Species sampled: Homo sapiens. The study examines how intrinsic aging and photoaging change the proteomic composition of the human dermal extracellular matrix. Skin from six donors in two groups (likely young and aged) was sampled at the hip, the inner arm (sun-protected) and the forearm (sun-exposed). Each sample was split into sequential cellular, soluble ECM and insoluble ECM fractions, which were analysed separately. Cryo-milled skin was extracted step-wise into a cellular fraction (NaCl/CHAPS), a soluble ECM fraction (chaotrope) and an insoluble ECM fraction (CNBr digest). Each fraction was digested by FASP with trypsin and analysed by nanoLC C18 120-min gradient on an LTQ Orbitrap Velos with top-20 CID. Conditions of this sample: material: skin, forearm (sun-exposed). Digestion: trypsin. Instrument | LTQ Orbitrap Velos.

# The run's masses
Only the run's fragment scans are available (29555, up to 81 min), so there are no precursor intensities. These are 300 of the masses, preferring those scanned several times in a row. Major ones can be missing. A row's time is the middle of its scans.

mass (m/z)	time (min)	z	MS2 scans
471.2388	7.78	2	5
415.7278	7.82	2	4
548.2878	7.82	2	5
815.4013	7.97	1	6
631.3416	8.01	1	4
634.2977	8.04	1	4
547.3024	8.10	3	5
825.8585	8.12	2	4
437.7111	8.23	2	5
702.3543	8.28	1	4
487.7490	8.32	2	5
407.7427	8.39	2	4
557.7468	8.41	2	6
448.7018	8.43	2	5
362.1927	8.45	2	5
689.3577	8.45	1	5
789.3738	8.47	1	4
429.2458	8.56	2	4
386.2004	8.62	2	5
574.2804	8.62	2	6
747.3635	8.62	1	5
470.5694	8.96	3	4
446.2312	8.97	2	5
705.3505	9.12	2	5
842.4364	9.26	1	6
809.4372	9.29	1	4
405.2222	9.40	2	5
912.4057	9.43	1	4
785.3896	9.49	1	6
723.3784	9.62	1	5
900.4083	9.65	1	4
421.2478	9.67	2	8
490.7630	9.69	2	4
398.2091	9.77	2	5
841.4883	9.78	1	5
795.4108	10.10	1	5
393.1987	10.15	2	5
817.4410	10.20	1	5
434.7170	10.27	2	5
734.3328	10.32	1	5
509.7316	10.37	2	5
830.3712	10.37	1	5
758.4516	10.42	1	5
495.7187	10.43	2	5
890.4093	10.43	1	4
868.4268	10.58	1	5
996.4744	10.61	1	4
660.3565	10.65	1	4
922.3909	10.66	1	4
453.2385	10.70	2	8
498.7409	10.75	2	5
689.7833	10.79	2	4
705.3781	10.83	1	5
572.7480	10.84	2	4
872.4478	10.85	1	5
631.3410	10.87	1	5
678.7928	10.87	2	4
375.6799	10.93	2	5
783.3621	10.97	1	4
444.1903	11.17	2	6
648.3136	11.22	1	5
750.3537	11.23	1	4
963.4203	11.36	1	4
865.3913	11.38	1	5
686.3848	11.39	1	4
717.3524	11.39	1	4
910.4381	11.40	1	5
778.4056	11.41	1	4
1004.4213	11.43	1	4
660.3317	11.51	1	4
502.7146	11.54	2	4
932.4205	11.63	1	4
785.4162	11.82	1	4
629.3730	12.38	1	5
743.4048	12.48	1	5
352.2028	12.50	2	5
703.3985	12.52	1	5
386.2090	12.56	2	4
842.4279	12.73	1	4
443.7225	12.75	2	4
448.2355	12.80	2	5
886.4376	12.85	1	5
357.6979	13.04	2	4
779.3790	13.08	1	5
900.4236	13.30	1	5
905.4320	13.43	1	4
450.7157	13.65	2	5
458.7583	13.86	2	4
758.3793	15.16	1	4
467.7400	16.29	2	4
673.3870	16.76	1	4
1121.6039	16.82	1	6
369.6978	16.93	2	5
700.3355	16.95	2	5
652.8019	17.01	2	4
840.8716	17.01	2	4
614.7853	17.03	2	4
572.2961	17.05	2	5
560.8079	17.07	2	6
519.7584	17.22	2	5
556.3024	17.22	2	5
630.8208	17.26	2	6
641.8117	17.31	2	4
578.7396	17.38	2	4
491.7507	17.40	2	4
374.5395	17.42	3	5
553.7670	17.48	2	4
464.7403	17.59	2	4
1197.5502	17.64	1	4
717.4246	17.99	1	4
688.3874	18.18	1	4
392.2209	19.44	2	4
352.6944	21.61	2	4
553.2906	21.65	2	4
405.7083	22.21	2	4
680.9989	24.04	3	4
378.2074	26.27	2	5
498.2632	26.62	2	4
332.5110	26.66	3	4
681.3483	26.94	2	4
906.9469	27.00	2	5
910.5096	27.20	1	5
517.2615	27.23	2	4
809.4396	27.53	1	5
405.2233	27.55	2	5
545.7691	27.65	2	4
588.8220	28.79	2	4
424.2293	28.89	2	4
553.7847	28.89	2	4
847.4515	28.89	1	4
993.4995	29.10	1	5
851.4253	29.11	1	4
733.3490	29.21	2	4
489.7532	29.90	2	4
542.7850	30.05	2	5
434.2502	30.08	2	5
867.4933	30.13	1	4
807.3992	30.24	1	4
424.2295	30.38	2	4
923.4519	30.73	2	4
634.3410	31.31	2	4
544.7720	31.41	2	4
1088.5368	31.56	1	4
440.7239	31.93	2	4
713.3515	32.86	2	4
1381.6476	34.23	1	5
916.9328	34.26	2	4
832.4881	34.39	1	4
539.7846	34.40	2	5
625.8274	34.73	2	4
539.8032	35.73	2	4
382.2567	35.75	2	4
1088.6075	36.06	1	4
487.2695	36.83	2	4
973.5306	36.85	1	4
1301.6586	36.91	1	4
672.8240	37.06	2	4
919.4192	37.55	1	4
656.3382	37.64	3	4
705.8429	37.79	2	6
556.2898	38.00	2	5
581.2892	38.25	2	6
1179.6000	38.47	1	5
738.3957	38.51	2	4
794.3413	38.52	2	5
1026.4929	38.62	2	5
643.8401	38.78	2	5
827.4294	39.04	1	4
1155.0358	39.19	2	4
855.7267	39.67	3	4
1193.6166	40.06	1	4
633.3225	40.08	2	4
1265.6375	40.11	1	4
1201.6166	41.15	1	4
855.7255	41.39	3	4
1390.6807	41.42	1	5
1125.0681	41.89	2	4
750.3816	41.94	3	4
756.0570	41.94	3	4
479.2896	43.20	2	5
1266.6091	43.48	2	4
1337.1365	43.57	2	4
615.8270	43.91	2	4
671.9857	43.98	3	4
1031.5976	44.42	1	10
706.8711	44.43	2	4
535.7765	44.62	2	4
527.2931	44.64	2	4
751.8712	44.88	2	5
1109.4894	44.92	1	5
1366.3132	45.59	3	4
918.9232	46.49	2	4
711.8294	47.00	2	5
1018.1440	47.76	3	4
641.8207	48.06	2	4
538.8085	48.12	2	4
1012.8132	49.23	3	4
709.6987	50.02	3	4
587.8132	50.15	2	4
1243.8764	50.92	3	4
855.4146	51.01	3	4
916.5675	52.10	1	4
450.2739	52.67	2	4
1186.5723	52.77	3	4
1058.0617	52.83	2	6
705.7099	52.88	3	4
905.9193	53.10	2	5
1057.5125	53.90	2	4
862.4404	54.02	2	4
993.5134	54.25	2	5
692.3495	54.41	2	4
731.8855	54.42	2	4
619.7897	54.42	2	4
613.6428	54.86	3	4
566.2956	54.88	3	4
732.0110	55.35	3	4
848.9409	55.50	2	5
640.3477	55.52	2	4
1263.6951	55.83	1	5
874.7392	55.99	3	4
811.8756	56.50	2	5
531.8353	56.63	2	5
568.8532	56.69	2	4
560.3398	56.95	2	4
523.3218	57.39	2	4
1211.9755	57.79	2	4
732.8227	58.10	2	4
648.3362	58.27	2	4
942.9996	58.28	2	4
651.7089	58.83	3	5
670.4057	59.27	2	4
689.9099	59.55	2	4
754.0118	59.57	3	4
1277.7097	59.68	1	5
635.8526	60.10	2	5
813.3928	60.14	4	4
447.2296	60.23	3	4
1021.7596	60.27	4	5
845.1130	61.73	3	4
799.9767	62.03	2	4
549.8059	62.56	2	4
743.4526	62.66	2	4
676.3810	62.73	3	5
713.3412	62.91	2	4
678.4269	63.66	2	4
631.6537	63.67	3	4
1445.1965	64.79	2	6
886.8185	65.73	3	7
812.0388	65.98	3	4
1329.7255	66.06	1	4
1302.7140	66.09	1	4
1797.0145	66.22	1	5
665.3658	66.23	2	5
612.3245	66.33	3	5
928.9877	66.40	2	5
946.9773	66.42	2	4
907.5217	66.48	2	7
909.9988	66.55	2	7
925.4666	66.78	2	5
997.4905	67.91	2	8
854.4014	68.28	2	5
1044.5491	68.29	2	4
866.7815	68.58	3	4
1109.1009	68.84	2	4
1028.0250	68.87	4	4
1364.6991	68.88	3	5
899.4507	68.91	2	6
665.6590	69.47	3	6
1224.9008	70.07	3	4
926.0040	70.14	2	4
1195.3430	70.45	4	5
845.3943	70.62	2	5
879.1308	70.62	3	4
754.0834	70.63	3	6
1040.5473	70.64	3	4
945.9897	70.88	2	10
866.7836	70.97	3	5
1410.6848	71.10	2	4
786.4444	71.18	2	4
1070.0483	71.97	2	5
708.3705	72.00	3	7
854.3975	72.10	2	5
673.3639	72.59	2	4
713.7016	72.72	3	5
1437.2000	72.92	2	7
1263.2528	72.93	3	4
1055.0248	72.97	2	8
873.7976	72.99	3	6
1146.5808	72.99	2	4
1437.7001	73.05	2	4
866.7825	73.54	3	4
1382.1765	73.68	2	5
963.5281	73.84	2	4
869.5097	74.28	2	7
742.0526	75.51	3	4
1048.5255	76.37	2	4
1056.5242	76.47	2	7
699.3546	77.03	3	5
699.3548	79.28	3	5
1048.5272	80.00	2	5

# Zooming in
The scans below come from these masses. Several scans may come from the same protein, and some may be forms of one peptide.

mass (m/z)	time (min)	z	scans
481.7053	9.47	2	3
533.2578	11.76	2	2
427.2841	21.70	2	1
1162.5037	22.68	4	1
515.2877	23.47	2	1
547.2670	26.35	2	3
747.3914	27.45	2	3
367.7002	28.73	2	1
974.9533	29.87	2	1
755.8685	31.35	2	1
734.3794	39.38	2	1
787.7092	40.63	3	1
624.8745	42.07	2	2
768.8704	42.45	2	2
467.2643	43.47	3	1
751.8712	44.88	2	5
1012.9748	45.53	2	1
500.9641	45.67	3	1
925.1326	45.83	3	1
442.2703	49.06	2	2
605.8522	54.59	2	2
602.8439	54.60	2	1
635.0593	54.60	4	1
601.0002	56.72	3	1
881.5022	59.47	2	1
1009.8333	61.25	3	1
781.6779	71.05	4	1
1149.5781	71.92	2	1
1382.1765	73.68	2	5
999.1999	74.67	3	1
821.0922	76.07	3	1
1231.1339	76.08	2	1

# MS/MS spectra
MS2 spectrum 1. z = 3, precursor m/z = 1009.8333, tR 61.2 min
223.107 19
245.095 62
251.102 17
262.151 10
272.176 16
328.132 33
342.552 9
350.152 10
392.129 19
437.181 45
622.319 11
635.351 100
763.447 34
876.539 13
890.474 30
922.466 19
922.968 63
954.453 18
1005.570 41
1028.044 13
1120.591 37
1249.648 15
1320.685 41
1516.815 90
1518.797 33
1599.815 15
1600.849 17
Peak identities: 262.15: y2, 635.35: y5, 763.45: y6, 876.54: y7, 1005.57: y8, 1120.59: y9, 1249.65: y10, 1320.69: y11, 1516.82: y13, 954.45: y16²⁺, 251.10: b2, 437.18: b3, 922.47: y16-CH4SO²⁺, 223.11: a2, 245.10: int(PM(+15.99)), 350.15: int(YW), 392.13: int(PM(+15.99)M(+15.99))
Best hit: SYWLSTTAPLPM(+15.99)M(+15.99)PVAEDEIKPYISR
Match confidence: 90%
From: Collagen alpha-2(IV) chain (COL4A2, P08572)

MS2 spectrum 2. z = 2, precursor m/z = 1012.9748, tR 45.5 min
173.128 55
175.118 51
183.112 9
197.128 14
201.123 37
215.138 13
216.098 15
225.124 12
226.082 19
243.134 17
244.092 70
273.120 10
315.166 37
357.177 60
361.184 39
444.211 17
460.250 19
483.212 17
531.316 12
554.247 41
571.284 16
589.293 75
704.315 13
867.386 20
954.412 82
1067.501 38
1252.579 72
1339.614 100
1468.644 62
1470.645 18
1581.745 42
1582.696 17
Peak identities: 175.12: y1, 361.18: y3, 460.25: y4, 589.29: y5, 704.32: y6, 867.39: y7, 954.41: y8, 1067.50: y9, 1252.58: y11, 1339.61: y12, 1468.64: y13, 1581.75: y14, 201.12: b2, 315.17: b3, 444.21: b4, 571.28: y5-H2O, 183.11: b2-H2O, 173.13: a2, 215.14: int(EL-CO), 216.10: int(NE-CO), 225.12: int(EL-H2O), 226.08: int(NE-H2O), 243.13: int(EL), 244.09: int(NE), 273.12: int(SGQ), 357.18: int(NEL)
Best hit: TVNELESGQISYDEVGER
Match confidence: 99%
From: Desmoplakin (DSP, P15924)

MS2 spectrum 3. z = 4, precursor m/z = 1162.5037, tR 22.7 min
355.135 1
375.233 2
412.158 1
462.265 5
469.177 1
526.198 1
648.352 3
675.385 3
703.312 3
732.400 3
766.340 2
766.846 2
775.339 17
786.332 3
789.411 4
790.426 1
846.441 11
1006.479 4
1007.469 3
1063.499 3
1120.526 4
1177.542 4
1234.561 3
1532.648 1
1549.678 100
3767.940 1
Peak identities: 1063.50: y17²⁺, 1549.68: b15, 1177.54: y9-NH3
Best hit: DVDLTAPDGSLC(+57.02)SFATTDDFYDDPC(+57.02)FDSPDLRFFEDLDPR
Match confidence: 60%
From: Myoblast determination protein 1 (MYOD1, P15172), if the peptide is right

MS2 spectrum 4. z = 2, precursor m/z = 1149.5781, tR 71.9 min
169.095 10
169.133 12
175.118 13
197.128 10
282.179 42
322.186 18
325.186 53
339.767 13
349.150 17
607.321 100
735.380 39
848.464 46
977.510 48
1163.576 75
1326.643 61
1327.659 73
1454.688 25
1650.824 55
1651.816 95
Peak identities: 175.12: y1, 322.19: y2, 607.32: y5, 735.38: y6, 848.46: y7, 977.51: y8, 1163.58: y9, 1326.64: y10, 1454.69: y11, 1650.82: y13, 169.10: b2-H2O, 282.18: b3-H2O, 169.13: int(PV-CO), 197.13: int(PV), 325.19: int(PVQ), 349.15: int(FSN), 1651.82: y13 isotope
Best hit: VSLFSNPVQYWEIQPSTFR
Match confidence: 99%
From: Decorin (DCN, P07585)

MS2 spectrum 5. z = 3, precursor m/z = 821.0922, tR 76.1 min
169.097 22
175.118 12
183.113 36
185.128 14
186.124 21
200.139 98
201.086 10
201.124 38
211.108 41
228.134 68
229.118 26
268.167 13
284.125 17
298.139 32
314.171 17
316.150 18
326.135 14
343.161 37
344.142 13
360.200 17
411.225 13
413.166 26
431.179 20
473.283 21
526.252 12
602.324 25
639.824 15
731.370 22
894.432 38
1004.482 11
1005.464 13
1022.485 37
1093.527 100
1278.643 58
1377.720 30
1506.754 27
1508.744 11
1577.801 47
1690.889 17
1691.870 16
Peak identities: 175.12: y1, 360.20: y3, 473.28: y4, 602.32: y5, 731.37: y6, 894.43: y7, 1022.49: y8, 1093.53: y9, 1278.64: y10, 639.82: y10²⁺, 1377.72: y11, 1506.75: y12, 1577.80: y13, 1690.89: y14, 228.13: b2, 343.16: b3, 1004.48: y8-H2O, 1005.46: y8-NH3, 211.11: b2-NH3, 326.14: b3-NH3, 200.14: a2, 183.11: int(SI-H2O), 185.13: int(IA), 201.09: int(AE), 201.12: int(SI), 229.12: int(LD), 298.14: int(LDS-H2O), 314.17: int(IAE), 316.15: int(LDS), 431.18: int(DLDS)
Best hit: NLDLDSIIAEVK(+57.02)AQYEEIANR
Match confidence: 90%
From: Keratin, type II cytoskeletal 5 (KRT5, P13647) (or a close relative)

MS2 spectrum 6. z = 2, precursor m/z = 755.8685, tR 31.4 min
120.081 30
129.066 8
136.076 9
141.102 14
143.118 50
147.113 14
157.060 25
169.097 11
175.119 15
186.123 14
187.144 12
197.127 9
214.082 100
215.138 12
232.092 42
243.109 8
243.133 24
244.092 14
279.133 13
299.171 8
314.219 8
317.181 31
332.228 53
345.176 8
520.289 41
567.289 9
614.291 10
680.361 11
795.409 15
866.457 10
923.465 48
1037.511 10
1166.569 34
Peak identities: 147.11: y1, 332.23: y2, 520.29: y4, 795.41: y6, 866.46: y7, 923.47: y8, 1037.51: y9, 1166.57: y10, 232.09: b3, 345.18: b4, 314.22: y2-H2O, 157.06: b2-H2O, 214.08: b3-H2O, 317.18: a4, 129.07: int(GA), 215.14: int(IE-CO), 243.11: int(NGA), 243.13: int(IE), 244.09: int(EN), 120.08: imm F
Best hit: SSGIENGAFQGMK(+57.02)K
Match confidence: 75%
From: Decorin (DCN, P07585), if the peptide is right

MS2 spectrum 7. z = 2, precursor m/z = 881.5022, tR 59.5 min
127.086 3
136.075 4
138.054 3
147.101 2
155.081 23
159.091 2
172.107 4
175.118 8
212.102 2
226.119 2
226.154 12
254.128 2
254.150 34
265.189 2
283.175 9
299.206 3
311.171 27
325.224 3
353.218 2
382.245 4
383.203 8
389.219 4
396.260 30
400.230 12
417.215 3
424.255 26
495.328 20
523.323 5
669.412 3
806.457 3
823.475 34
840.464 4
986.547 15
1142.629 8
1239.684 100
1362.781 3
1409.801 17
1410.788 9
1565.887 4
Peak identities: 175.12: y1, 400.23: y4, 669.41: y7, 823.48: y9, 986.55: y10, 1142.63: y12, 1239.68: y13, 1409.80: y15, 1565.89: y17, 254.15: b3, 353.22: b4, 523.32: b6, 1362.78: b15, 383.20: y4-NH3, 806.46: y9-NH3, 226.15: a3, 325.22: a4, 495.33: a6, 127.09: int(PG-CO), 155.08: int(PG), 212.10: int(PGG), 226.12: int(PGA), 311.17: int(PGVG), 417.22: int(PGVY), 424.26: int(PGVGL), 136.08: imm Y
Best hit: VPGVGLPGVYPGGVLPGAR
Match confidence: 99%
From: Elastin (ELN, P15502)

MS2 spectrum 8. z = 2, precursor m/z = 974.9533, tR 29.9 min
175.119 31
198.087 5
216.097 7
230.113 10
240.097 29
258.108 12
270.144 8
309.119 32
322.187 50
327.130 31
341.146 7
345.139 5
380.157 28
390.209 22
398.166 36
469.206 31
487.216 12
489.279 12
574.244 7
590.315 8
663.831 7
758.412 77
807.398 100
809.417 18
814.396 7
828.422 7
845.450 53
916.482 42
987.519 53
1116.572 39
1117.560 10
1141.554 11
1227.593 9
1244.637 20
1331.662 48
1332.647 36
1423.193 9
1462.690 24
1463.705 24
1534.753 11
Peak identities: 175.12: y1, 390.21: y3, 489.28: y4, 590.32: y5, 758.41: y7, 845.45: y8, 916.48: y9, 987.52: y10, 1116.57: y11, 1244.64: y12, 1331.66: y13, 1462.69: y14, 258.11: b2, 345.14: b3, 487.22: b5, 828.42: y8-NH3, 1227.59: y12-NH3, 240.10: b2-H2O, 327.13: b3-H2O, 398.17: b4-H2O, 469.21: b5-H2O, 230.11: a2, 198.09: int(QS-H2O), 216.10: int(QS), 270.14: int(PAT), 1463.71: y14 isotope
Best hit: EQSAAMSQEAASPATVQSR
Match confidence: 99%
From: Keratin, type I cytoskeletal 23 (KRT23, Q9C075) (or a close relative)

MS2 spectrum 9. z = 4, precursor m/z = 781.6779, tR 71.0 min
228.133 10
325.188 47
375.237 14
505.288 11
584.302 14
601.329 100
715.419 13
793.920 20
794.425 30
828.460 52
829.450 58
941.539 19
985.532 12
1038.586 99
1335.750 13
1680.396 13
Peak identities: 375.24: y3, 601.33: y5, 828.46: y7, 941.54: y8, 1038.59: y9, 1335.75: b11, 793.92: b13²⁺, 829.45: b14²⁺, 584.30: y5-NH3, 228.13: int(LN), 325.19: int(PLN), 794.43: b13²⁺ isotope
Best hit: KLNNLTFLYLDHNALESVPLNLPESLR
Match confidence: 90%
From: Mimecan (OGN, P20774)

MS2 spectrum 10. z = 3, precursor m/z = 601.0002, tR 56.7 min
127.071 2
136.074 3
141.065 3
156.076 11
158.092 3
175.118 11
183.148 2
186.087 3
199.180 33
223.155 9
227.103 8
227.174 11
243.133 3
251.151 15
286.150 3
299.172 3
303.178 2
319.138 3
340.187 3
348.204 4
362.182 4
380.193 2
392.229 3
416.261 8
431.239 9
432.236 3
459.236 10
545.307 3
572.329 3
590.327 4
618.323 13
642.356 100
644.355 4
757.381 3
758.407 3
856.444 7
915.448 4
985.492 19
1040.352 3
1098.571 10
Peak identities: -
Best hit: no confident match

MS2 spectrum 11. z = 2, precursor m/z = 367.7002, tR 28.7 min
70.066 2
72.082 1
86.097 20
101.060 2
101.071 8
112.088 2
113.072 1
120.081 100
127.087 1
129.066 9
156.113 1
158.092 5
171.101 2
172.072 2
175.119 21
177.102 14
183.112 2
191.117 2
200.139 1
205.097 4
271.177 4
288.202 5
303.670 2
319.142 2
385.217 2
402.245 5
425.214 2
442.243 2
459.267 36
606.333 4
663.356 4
Peak identities: 175.12: y1, 288.20: y2, 402.25: y3, 459.27: y4, 606.33: y5, 303.67: y5²⁺, 663.36: y6, 129.07: b2, 158.09: y1-NH3, 271.18: y2-NH3, 385.22: y3-NH3, 442.24: y4-NH3, 101.07: a2, 172.07: int(GN), 177.10: int(GF-CO), 205.10: int(GF), 319.14: int(FGN), 86.10: imm L/I, 112.09: imm R-NH3, 120.08: imm F
Best hit: AGFGNLR
Match confidence: 99%
From: Fibroleukin (FGL2, Q14314) (or a close relative)

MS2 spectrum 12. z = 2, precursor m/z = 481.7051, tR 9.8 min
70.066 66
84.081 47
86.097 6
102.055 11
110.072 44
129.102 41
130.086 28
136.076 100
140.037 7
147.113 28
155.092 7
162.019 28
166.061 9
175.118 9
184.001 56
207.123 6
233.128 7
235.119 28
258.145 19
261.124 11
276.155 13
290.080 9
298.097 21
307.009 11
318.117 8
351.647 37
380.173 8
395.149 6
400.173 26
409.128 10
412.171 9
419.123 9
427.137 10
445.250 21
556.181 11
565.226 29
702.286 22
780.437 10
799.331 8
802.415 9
Peak identities: 147.11: y1, 276.16: y2, 565.23: y4, 702.29: y5, 351.65: y5²⁺, 799.33: y6, 400.17: y6²⁺, 261.12: b2, 129.10: y1-H2O, 130.09: y1-NH3, 258.15: y2-H2O, 380.17: b3-H2O, 233.13: a2, 207.12: int(PH-CO), 235.12: int(PH), 290.08: int(C(+57.02)E), 298.10: int(HC(+57.02)), 395.15: int(PHC(+57.02)), 409.13: int(HC(+57.02)E-H2O), 419.12: int(C(+57.02)EE), 427.14: int(HC(+57.02)E), 556.18: int(HC(+57.02)EE), 70.07: imm P, 84.08: imm K-NH3, 102.06: imm E, 110.07: imm H, 136.08: imm Y
Best hit: YPHC(+57.02)EEK
Match confidence: 99%
From: C-X-C motif chemokine 14 (CXCL14, O95715)

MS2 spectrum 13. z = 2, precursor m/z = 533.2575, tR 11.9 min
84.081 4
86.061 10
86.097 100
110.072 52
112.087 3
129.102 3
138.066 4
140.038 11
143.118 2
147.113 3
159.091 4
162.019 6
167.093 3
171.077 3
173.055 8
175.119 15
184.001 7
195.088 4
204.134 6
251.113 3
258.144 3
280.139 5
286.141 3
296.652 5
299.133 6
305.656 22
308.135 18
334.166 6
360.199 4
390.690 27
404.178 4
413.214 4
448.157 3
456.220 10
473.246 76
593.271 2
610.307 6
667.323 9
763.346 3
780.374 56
Peak identities: 175.12: y1, 360.20: y3, 473.25: y4, 610.31: y5, 305.66: y5²⁺, 667.32: y6, 334.17: y6²⁺, 780.37: y7, 390.69: y7²⁺, 173.06: b2, 286.14: b3, 593.27: b6, 456.22: y4-NH3, 258.14: a3, 167.09: int(GH-CO), 171.08: int(P(+15.99)G), 195.09: int(GH), 251.11: int(HP(+15.99)), 299.13: int(P(+15.99)GQ), 308.14: int(P(+15.99)GH), 86.10: imm L/I, 110.07: imm H, 112.09: imm R-NH3
Best hit: DGLP(+15.99)GHP(+15.99)GQR
Match confidence: 90%
From: Collagen alpha-1(V) chain (COL5A1, P20908) (or a close relative)

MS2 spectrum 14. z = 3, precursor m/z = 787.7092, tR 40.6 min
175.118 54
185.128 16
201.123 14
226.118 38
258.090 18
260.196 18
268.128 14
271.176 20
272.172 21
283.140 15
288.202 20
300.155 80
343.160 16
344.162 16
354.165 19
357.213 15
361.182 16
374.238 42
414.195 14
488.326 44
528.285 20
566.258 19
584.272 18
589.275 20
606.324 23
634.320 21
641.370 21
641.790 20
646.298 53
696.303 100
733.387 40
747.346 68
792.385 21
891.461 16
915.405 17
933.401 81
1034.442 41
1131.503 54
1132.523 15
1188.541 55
Peak identities: 175.12: y1, 361.18: y3, 589.28: y5, 646.30: y6, 747.35: y7, 933.40: y9, 1034.44: y10, 1131.50: y11, 566.26: y11²⁺, 1188.54: y12, 792.39: b9, 891.46: b10, 344.16: y3-NH3, 915.41: y9-H2O, 226.12: int(PQ), 268.13: int(GPP(+15.99)), 283.14: int(GPQ)
Best hit: TGPP(+15.99)GPP(+15.99)GVVGPQGPTGETGPMGER
Match confidence: 30%
From: Collagen alpha-1(V) chain (COL5A1, P20908), if the peptide is right

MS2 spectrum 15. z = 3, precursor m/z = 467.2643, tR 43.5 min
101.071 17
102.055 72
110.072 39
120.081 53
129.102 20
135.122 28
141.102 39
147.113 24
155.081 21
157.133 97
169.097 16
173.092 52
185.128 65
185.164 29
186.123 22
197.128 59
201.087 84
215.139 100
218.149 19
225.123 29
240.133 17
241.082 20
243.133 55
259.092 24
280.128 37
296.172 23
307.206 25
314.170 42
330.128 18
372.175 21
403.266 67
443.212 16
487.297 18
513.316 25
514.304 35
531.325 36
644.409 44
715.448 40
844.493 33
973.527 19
Peak identities: 147.11: y1, 218.15: y2, 403.27: y3, 531.33: y4, 644.41: y5, 715.45: y6, 844.49: y7, 973.53: y8, 185.13: b2, 314.17: b3, 129.10: y1-H2O, 513.32: y4-H2O, 514.30: y4-NH3, 157.13: a2, 330.13: int(EEA), 372.18: int(ELE), 443.21: int(AELE), 101.07: imm Q, 102.06: imm E
Best hit: LAELEEALQK(+57.02)AK
Match confidence: 90%
From: Keratin, type II cytoskeletal 5 (KRT5, P13647) (or a close relative)

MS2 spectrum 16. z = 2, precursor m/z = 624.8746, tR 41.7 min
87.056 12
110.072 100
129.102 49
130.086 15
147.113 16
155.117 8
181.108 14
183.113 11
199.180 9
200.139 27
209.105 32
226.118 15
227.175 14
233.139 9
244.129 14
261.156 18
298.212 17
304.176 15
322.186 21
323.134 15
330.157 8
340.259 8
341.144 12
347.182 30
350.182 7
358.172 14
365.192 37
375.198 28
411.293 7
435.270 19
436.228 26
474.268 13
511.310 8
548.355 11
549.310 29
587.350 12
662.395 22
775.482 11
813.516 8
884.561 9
Peak identities: 147.11: y1, 261.16: y2, 375.20: y3, 474.27: y4, 587.35: y5, 813.52: y7, 884.56: y8, 511.31: y9²⁺, 365.19: b3, 436.23: b4, 549.31: b5, 662.40: b6, 775.48: b7, 129.10: y1-H2O, 130.09: y1-NH3, 244.13: y2-NH3, 358.17: y3-NH3, 347.18: b3-H2O, 87.06: a1, 200.14: a2, 181.11: int(HA-CO), 199.18: int(LI-CO), 209.11: int(HA), 227.18: int(LI), 298.21: int(ALI), 322.19: int(LHA), 340.26: int(LIL), 411.29: int(ALIL), 435.27: int(LHAL), 110.07: imm H
Best hit: NLHALILVNNK
Match confidence: 99%
From: Decorin (DCN, P07585)

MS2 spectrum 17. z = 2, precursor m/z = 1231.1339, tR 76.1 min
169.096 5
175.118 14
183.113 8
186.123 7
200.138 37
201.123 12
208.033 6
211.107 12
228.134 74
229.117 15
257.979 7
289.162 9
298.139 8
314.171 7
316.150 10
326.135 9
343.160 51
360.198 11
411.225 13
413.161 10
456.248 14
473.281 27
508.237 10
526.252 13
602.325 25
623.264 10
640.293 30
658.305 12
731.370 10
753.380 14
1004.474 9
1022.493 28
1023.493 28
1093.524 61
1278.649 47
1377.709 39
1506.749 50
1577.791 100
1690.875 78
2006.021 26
Same neutral mass as scan 5, at another charge and at about the same time. Shared peaks include scan 5's y6, y8, y9, y10, y11, y12, y13 and y14.
Peak identities: 175.12: y1, 289.16: y2, 360.20: y3, 473.28: y4, 602.33: y5, 731.37: y6, 1022.49: y8, 1093.52: y9, 1278.65: y10, 1377.71: y11, 1506.75: y12, 1577.79: y13, 1690.88: y14, 2006.02: y17, 228.13: b2, 343.16: b3, 456.25: b4, 658.31: b6, 1004.47: y8-H2O, 211.11: b2-NH3, 326.14: b3-NH3, 640.29: b6-H2O, 753.38: b7-H2O, 200.14: a2, 183.11: int(SI-H2O), 201.12: int(SI), 229.12: int(LD), 298.14: int(LDS-H2O), 314.17: int(IAE), 316.15: int(LDS), 1023.49: y8 isotope
Best hit: NLDLDSIIAEVK(+57.02)AQYEEIANR
Match confidence: 90%
From: Keratin, type II cytoskeletal 5 (KRT5, P13647) (or a close relative)

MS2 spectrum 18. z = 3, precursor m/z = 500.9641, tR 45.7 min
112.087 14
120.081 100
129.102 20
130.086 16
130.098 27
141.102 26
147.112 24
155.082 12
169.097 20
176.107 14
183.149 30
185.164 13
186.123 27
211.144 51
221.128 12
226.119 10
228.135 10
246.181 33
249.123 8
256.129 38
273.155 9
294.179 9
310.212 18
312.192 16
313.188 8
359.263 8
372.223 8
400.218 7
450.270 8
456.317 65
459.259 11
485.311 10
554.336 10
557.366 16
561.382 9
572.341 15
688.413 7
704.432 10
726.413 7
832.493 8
Peak identities: 147.11: y1, 246.18: y2, 359.26: y3, 456.32: y4, 557.37: y5, 704.43: y6, 832.49: y8, 485.31: b4, 572.34: b5, 726.41: b7, 129.10: y1-H2O, 130.09: y1-NH3, 155.08: int(PG), 183.15: int(PL-CO), 211.14: int(PL), 221.13: int(FT-CO), 226.12: int(PGA), 249.12: int(FT), 273.16: int(SK(+57.02)), 294.18: int(TPL-H2O), 310.21: int(PLV), 312.19: int(TPL), 372.22: int(SK(+57.02)V), 459.26: int(SK(+57.02)VS), 120.08: imm F
Best hit: ISK(+57.02)VSPGAFTPLVK
Match confidence: 55%
Could also be: (+57.02)-ISKVSPGAFTPLVK, 15%
Same sequence; the site is what is uncertain.
From: Decorin (DCN, P07585), if the peptide is right

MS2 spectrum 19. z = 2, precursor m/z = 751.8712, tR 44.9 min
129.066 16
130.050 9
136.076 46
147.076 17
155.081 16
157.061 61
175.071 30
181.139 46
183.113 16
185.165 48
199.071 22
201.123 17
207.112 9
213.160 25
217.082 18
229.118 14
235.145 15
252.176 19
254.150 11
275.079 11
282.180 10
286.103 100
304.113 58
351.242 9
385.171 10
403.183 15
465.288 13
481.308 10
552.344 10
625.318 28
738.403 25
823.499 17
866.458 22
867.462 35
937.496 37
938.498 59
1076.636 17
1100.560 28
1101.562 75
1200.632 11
Peak identities: 181.14: y1, 252.18: y2, 351.24: y3, 465.29: y4, 625.32: y5, 738.40: y6, 866.46: y7, 937.50: y8, 1100.56: y9, 175.07: b2, 304.11: b3, 403.18: b4, 157.06: b2-H2O, 286.10: b3-H2O, 385.17: b4-H2O, 147.08: a2, 199.07: int(SE-H2O), 201.12: int(EV-CO), 217.08: int(SE), 229.12: int(EV), 275.08: int(C(+57.02)N), 136.08: imm Y
Best hit: SSEVYAQLC(+57.02)NVAR(+6.02)
Match confidence: 99%
From: Latent-transforming growth factor beta-binding protein 2 (LTBP2, Q14767)

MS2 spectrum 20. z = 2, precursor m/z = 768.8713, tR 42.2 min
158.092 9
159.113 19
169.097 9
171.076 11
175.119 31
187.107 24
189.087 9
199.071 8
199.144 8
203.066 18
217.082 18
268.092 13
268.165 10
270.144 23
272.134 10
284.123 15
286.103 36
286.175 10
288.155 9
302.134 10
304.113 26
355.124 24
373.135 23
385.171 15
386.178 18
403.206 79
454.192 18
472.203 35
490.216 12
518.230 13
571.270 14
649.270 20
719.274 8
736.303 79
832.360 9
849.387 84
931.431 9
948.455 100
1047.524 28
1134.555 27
Peak identities: 175.12: y1, 403.21: y3, 518.23: y4, 649.27: y5, 736.30: y6, 849.39: y7, 948.46: y8, 1047.52: y9, 187.11: b2, 302.13: b3, 490.22: b5, 158.09: y1-NH3, 272.13: y2-NH3, 386.18: y3-NH3, 719.27: y6-NH3, 832.36: y7-NH3, 931.43: y8-NH3, 169.10: b2-H2O, 284.12: b3-H2O, 385.17: b4-H2O, 472.20: b5-H2O, 571.27: b6-H2O, 159.11: a2, 171.08: int(TS-H2O), 189.09: int(TS), 199.07: int(DT-H2O), 199.14: int(VV), 203.07: int(SD), 217.08: int(DT), 268.17: int(SVV-H2O), 270.14: int(TSV-H2O), 286.10: int(SDT-H2O), 286.18: int(SVV), 288.16: int(TSV), 304.11: int(SDT)
Best hit: VSDTSVVLSMDNNR
Match confidence: 99%
From: Keratin, type II cytoskeletal 5 (KRT5, P13647) (or a close relative)

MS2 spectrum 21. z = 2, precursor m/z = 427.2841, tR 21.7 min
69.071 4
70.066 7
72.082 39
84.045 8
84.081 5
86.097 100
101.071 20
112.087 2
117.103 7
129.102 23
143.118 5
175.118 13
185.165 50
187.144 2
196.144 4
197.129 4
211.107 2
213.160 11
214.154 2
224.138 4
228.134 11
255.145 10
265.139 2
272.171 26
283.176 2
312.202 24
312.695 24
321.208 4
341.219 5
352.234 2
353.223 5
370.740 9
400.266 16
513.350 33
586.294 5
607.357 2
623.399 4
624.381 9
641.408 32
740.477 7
Peak identities: 175.12: y1, 272.17: y2, 400.27: y3, 513.35: y4, 641.41: y5, 321.21: y5²⁺, 740.48: y6, 370.74: y6²⁺, 213.16: b2, 341.22: b3, 255.15: y2-NH3, 624.38: y5-NH3, 312.70: y5-NH3²⁺, 185.17: a2, 228.13: int(VQ), 70.07: imm P, 72.08: imm V, 84.05: imm Q-NH3, 84.08: imm K-NH3, 86.10: imm L/I, 101.07: imm Q, 112.09: imm R-NH3
Best hit: IVQLKPR
Match confidence: 99%
From: Desmoplakin (DSP, P15924) (or a close relative)

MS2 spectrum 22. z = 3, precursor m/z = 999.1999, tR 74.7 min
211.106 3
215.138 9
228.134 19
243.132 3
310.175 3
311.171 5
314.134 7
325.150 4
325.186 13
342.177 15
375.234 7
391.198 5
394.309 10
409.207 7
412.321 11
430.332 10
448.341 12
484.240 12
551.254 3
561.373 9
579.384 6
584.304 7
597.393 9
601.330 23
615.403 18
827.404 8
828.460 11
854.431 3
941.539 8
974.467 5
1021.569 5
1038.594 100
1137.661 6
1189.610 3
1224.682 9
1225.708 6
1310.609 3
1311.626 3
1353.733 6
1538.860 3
Compared with scan 9, this peptide measures about 128.10 Da lighter. Recurring here: that scan's y3, y5, y7, y8 and y9.
Peak identities: 375.23: y3, 601.33: y5, 828.46: y7, 941.54: y8, 1038.59: y9, 1137.66: y10, 1224.68: y11, 1353.73: y12, 228.13: b2, 342.18: b3, 584.30: y5-NH3, 1021.57: y9-NH3, 211.11: b2-NH3, 325.15: b3-NH3, 215.14: int(LT), 243.13: int(LE), 314.13: int(PES), 325.19: int(PLN)
Best hit: LNNLTFLYLDHNALESVPLNLPESLR
Match confidence: 90%
From: Mimecan (OGN, P20774)

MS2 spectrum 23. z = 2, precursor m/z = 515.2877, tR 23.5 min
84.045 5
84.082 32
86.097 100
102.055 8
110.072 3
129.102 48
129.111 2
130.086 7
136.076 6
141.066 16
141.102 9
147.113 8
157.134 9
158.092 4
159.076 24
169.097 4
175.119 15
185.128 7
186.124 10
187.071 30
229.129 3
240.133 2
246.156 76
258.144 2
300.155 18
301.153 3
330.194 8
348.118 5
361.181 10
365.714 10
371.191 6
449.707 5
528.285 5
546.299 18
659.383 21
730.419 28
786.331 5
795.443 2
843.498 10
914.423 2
Peak identities: 175.12: y1, 246.16: y2, 361.18: y3, 546.30: y4, 659.38: y5, 330.19: y5²⁺, 730.42: y6, 365.71: y6²⁺, 843.50: y7, 187.07: b2, 300.16: b3, 371.19: b4, 158.09: y1-NH3, 229.13: y2-NH3, 528.29: y4-H2O, 159.08: a2, 157.13: int(LA-CO), 185.13: int(LA), 301.15: int(K(+57.02)D), 84.05: imm E-H2O, 86.10: imm L/I, 102.06: imm E
Best hit: GELALK(+57.02)DAR
Match confidence: 75%
From: Keratin, type II cytoskeletal 5 (KRT5, P13647) (or a close relative), if the peptide is right

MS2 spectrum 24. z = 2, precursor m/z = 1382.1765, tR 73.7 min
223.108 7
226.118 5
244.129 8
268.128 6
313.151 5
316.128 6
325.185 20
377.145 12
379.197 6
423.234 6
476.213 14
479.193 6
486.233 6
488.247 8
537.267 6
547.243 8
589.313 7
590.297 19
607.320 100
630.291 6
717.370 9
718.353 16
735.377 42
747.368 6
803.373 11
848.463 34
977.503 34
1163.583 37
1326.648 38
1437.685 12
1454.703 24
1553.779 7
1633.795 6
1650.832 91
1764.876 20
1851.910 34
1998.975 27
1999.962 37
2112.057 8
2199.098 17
Compared with scan 4, the neutral mass is about 465.20 Da heavier. Shared peaks include scan 4's y5, y6, y7, y8, y9, y10, y11 and y13.
Peak identities: 423.23: y3, 607.32: y5, 735.38: y6, 848.46: y7, 977.50: y8, 1163.58: y9, 1326.65: y10, 1454.70: y11, 1553.78: y12, 1650.83: y13, 1764.88: y14, 1851.91: y15, 1998.98: y16, 2112.06: y17, 2199.10: y18, 1437.69: b14, 589.31: y5-H2O, 590.30: y5-NH3, 717.37: y6-H2O, 718.35: y6-NH3, 1633.80: y13-NH3, 747.37: b8-H2O, 226.12: int(QP), 244.13: int(SGV), 313.15: int(QPS), 316.13: int(WE), 325.19: int(PVQ), 479.19: int(YWE), 488.25: int(PVQY), 803.37: int(PVQYWE), 1999.96: y16 isotope
Best hit: ASYSGVSLFSNPVQYWEIQPSTFR
Match confidence: 99%
From: Decorin (DCN, P07585)

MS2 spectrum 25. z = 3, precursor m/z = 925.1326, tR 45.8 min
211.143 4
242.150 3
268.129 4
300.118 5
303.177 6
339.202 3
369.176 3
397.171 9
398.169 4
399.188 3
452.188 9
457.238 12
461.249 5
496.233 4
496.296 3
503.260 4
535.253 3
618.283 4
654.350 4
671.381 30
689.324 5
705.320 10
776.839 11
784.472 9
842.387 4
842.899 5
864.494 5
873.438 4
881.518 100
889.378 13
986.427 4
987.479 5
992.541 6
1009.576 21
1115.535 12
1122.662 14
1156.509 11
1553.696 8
Peak identities: 461.25: y4, 671.38: y6, 784.47: y7, 881.52: y8, 1009.58: y9, 1122.66: y10, 452.19: b5, 889.38: b10, 986.43: b11, 1156.51: b13, 776.84: b17²⁺, 654.35: y6-NH3, 864.49: y8-NH3, 992.54: y9-NH3, 211.14: int(PL), 242.15: int(IQ), 268.13: int(GP(+15.99)P), 300.12: int(P(+15.99)GE), 339.20: int(IQP), 397.17: int(PP(+15.99)GE), 399.19: int(P(+15.99)GEV), 535.25: int(P(+15.99)GP(+15.99)PGP)
Best hit: GEAGHP(+15.99)GP(+15.99)PGPP(+15.99)GPP(+15.99)GEVIQPLPIQASR
Match confidence: 20%
Could also be: GEAGHP(+15.99)GPP(+15.99)GPP(+15.99)GP(+15.99)PGEVIQPLPIQASR, 20%
Same sequence; the site is what is uncertain.
From: Collagen alpha-1(V) chain (COL5A1, P20908), if the peptide is right

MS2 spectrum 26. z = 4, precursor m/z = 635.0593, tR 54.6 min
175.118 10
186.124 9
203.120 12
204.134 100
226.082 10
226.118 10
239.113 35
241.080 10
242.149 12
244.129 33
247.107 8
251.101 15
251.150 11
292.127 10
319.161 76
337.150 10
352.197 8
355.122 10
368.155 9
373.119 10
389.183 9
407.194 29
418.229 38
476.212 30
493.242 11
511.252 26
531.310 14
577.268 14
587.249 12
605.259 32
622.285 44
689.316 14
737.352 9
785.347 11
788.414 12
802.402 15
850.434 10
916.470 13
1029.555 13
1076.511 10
Peak identities: 204.13: y2, 319.16: y3, 418.23: y4, 531.31: y5, 788.41: y7, 916.47: y8, 1029.56: y9, 244.13: b2, 407.19: b3, 622.29: b5, 785.35: b6, 186.12: y2-H2O, 226.12: b2-H2O, 389.18: b3-H2O, 476.21: b4-H2O, 605.26: b5-NH3, 239.11: int(TH), 242.15: int(LQ), 251.10: int(YS), 251.15: int(HL), 292.13: int(QY), 352.20: int(ITH)
Best hit: KDYSQYEENITHLQEQIVDGK
Match confidence: 99%
From: Keratin, type I cytoskeletal 23 (KRT23, Q9C075) (or a close relative)

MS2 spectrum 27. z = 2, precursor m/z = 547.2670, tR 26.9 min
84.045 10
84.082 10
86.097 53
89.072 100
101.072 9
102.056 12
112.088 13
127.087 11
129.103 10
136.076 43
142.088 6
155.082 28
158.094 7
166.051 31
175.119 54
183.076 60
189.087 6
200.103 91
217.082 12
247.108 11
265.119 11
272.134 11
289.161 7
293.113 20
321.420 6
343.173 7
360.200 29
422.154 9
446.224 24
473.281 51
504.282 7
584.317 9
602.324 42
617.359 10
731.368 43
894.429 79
Relative to scan 17, the neutral mass is about 1367.73 Da lighter. The peaks in common include scan 17's y1, y2, y3, y4, y5 and y6.
Peak identities: 175.12: y1, 289.16: y2, 360.20: y3, 473.28: y4, 602.32: y5, 731.37: y6, 894.43: y7, 200.10: b2, 158.09: y1-NH3, 272.13: y2-NH3, 343.17: y3-NH3, 584.32: y5-H2O, 183.08: b2-NH3, 265.12: int(YE-CO), 293.11: int(YE), 422.15: int(YEE), 84.05: imm E-H2O, 86.10: imm L/I, 101.07: imm Q, 102.06: imm E, 112.09: imm R-NH3, 136.08: imm Y
Best hit: AQYEEIANR
Match confidence: 99%
From: Keratin, type II cytoskeletal 5 (KRT5, P13647) (or a close relative)

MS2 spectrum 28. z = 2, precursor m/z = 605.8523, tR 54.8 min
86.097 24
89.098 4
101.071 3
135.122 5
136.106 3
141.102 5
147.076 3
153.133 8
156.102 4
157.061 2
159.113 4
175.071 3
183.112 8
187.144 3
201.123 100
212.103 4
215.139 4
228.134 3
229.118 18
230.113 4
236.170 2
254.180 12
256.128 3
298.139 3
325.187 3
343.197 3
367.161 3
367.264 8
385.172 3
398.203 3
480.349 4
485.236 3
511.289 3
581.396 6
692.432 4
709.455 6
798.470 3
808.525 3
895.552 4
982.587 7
Peak identities: 153.13: y1, 254.18: y2, 367.26: y3, 480.35: y4, 581.40: y5, 709.46: y6, 808.53: y7, 895.55: y8, 982.59: y9, 229.12: b2, 135.12: y1-H2O, 136.11: y1-NH3, 236.17: y2-H2O, 692.43: y6-NH3, 298.14: b3-H2O, 385.17: b4-H2O, 201.12: a2, 147.08: int(SS-CO), 157.06: int(SS-H2O), 175.07: int(SS), 187.14: int(TL-CO), 212.10: int(QT-H2O), 215.14: int(TL), 228.13: int(VQ), 230.11: int(QT), 325.19: int(QTL-H2O), 343.20: int(QTL), 86.10: imm L/I, 101.07: imm Q
Best hit: DLSSVQTLLTK(+6.02)
Match confidence: 99%
From: Spectrin alpha chain, non-erythrocytic 1 (SPTAN1, Q13813)

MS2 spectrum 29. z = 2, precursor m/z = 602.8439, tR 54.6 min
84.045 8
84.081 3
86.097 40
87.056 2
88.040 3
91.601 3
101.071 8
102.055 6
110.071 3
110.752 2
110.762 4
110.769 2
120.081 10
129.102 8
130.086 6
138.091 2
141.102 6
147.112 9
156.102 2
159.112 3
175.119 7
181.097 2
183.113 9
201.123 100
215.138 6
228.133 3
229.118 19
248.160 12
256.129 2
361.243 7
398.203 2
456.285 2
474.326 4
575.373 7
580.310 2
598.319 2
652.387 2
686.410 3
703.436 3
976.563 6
Relative to scan 28, the neutral mass is about 6.02 Da lighter. Shared peaks include scan 28's b2. Shifted by that mass: that scan's y1 to 147.11, y2 to 248.16, y3 to 361.24, y4 to 474.33, y5 to 575.37.
Peak identities: 147.11: y1, 248.16: y2, 361.24: y3, 474.33: y4, 575.37: y5, 703.44: y6, 976.56: y9, 229.12: b2, 129.10: y1-H2O, 130.09: y1-NH3, 686.41: y6-NH3, 88.04: a1, 201.12: a2, 215.14: int(TL), 228.13: int(VQ), 84.05: imm Q-NH3, 84.08: imm K-NH3, 86.10: imm L/I, 101.07: imm Q
Best hit: DLSSVQTLLTK
Match confidence: 99%
From: Spectrin alpha chain, non-erythrocytic 1 (SPTAN1, Q13813)

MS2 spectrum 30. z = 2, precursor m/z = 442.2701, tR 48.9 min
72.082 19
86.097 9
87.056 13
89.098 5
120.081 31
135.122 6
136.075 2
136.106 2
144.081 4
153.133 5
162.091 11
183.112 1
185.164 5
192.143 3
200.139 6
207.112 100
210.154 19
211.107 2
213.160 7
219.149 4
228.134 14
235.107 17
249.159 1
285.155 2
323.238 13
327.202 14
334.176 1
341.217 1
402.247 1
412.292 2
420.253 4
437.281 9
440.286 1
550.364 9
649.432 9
Peak identities: 153.13: y1, 210.15: y2, 323.24: y3, 437.28: y4, 550.36: y5, 649.43: y6, 235.11: b2, 334.18: b3, 135.12: y1-H2O, 136.11: y1-NH3, 192.14: y2-H2O, 420.25: y4-NH3, 207.11: a2, 185.16: int(VL-CO), 200.14: int(LN-CO), 213.16: int(VL), 228.13: int(LN), 285.16: int(NLG), 327.20: int(VLN), 341.22: int(LNL), 440.29: int(VLNL), 72.08: imm V, 86.10: imm L/I, 87.06: imm N, 120.08: imm F
Best hit: SFVLNLGK(+6.02)
Match confidence: 99%
From: Galectin-1 (LGALS1, P09382)

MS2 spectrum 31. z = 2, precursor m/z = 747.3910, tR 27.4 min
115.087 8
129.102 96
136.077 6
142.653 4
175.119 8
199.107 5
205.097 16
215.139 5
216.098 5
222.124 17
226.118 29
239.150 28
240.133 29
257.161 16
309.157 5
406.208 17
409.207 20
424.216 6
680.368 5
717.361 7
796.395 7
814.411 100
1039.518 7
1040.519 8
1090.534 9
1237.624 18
Peak identities: 406.21: y3, 717.36: y6, 814.41: y7, 1039.52: y9, 1237.62: y11, 257.16: b2, 680.37: b6, 129.10: y1-H2O, 796.40: y7-H2O, 239.15: b2-H2O, 240.13: b2-NH3, 199.11: int(PT), 226.12: int(QP), 409.21: int(PPVD), 424.22: int(QPTP), 1040.52: y9 isotope
Best hit: KQPTPQPPVDC(+57.02)VK
Match confidence: 90%
From: Loricrin (LORICRIN, P23490)

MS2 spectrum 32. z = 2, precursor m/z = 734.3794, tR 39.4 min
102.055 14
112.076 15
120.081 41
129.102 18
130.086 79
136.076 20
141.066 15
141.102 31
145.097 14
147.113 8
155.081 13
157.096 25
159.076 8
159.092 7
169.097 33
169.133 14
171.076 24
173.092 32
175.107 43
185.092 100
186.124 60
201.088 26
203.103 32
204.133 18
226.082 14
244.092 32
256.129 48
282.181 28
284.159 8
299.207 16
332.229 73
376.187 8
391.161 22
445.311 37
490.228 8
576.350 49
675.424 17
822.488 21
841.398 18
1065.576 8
Peak identities: 147.11: y1, 332.23: y2, 445.31: y3, 576.35: y4, 675.42: y5, 822.49: y6, 1065.58: y8, 203.10: b2, 129.10: y1-H2O, 130.09: y1-NH3, 185.09: b2-H2O, 256.13: b3-H2O, 175.11: a2, 145.10: int(TA-CO), 155.08: int(TA-H2O), 173.09: int(TA), 201.09: int(AE), 226.08: int(EN-H2O), 244.09: int(EN), 299.21: int(LK(+57.02)), 376.19: int(EFV), 391.16: int(NEF), 490.23: int(NEFV), 102.06: imm E, 120.08: imm F
Best hit: TTAENEFVMLK(+57.02)K
Match confidence: 70%
From: Keratin, type II cytoskeletal 5 (KRT5, P13647) (or a close relative), if the peptide is right

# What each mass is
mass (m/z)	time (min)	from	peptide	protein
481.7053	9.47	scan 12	YPHC(+57.02)EEK	CXCL14
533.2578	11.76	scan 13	DGLP(+15.99)GHP(+15.99)GQR	COL5A1 (or a close relative)
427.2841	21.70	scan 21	IVQLKPR	DSP (or a close relative)
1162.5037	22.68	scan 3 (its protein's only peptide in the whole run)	DVDLTAPDGSLC(+57.02)SFATTDDFYDDPC(+57.02)FDSPDLRFFEDLDPR (uncertain)	MYOD1, if the peptide is right (rests on one peptide)
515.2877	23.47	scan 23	GELALK(+57.02)DAR (uncertain)	KRT5 (or a close relative), if the peptide is right
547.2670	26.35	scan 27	AQYEEIANR	KRT5 (or a close relative)
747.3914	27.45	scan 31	KQPTPQPPVDC(+57.02)VK	LORICRIN
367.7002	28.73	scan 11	AGFGNLR	FGL2 (or a close relative)
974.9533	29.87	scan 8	EQSAAMSQEAASPATVQSR	KRT23 (or a close relative)
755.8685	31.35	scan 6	SSGIENGAFQGMK(+57.02)K (uncertain)	DCN, if the peptide is right
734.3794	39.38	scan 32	TTAENEFVMLK(+57.02)K (uncertain)	KRT5 (or a close relative), if the peptide is right
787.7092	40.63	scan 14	TGPP(+15.99)GPP(+15.99)GVVGPQGPTGETGPMGER (only a guess)	COL5A1, if the peptide is right
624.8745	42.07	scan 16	NLHALILVNNK	DCN
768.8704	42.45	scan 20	VSDTSVVLSMDNNR	KRT5 (or a close relative)
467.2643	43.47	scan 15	LAELEEALQK(+57.02)AK	KRT5 (or a close relative)
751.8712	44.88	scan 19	SSEVYAQLC(+57.02)NVAR(+6.02)	LTBP2
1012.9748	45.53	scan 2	TVNELESGQISYDEVGER	DSP
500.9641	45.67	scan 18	ISK(+57.02)VSPGAFTPLVK (uncertain)	DCN, if the peptide is right
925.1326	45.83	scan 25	GEAGHP(+15.99)GP(+15.99)PGPP(+15.99)GPP(+15.99)GEVIQPLPIQASR (only a guess)	COL5A1, if the peptide is right
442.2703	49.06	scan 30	SFVLNLGK(+6.02)	LGALS1
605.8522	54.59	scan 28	DLSSVQTLLTK(+6.02)	SPTAN1
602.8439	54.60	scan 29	DLSSVQTLLTK	SPTAN1
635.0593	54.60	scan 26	KDYSQYEENITHLQEQIVDGK	KRT23 (or a close relative)
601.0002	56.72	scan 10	unknown	-
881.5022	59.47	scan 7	VPGVGLPGVYPGGVLPGAR	ELN
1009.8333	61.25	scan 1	SYWLSTTAPLPM(+15.99)M(+15.99)PVAEDEIKPYISR	COL4A2
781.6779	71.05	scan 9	KLNNLTFLYLDHNALESVPLNLPESLR	OGN
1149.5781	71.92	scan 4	VSLFSNPVQYWEIQPSTFR	DCN
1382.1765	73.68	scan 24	ASYSGVSLFSNPVQYWEIQPSTFR	DCN
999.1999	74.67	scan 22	LNNLTFLYLDHNALESVPLNLPESLR	OGN
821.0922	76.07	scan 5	NLDLDSIIAEVK(+57.02)AQYEEIANR	KRT5 (or a close relative)
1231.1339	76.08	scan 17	NLDLDSIIAEVK(+57.02)AQYEEIANR	KRT5 (or a close relative)

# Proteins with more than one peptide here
- Scans 2 and 21: 2 peptides of Desmoplakin (DSP, P15924). These scans cover residues 445-451 and 2232-2249 of its 2871 residues. 1 of the peptides could also come from a close relative.
- Scans 4, 16 and 24: 3 peptides of Decorin (DCN, P07585). These scans cover residues 106-116 and 322-345 of its 359 residues. Scans 6 and 18 may belong here too.
- Scans 5, 15, 17, 20 and 27: 4 peptides of Keratin, type II cytoskeletal 5 (KRT5, P13647). These scans cover residues 318-352 and 432-443 of its 590 residues. 1 of the peptides could also come from a close relative. Scans 23 and 32 may belong here too.
- Scans 8 and 26: 2 peptides of Keratin, type I cytoskeletal 23 (KRT23, Q9C075). These scans cover residues 117-137 and 265-283 of its 422 residues.
- Scans 9 and 22: 2 peptides of Mimecan (OGN, P20774). These scans cover residues 211-237 of its 298 residues.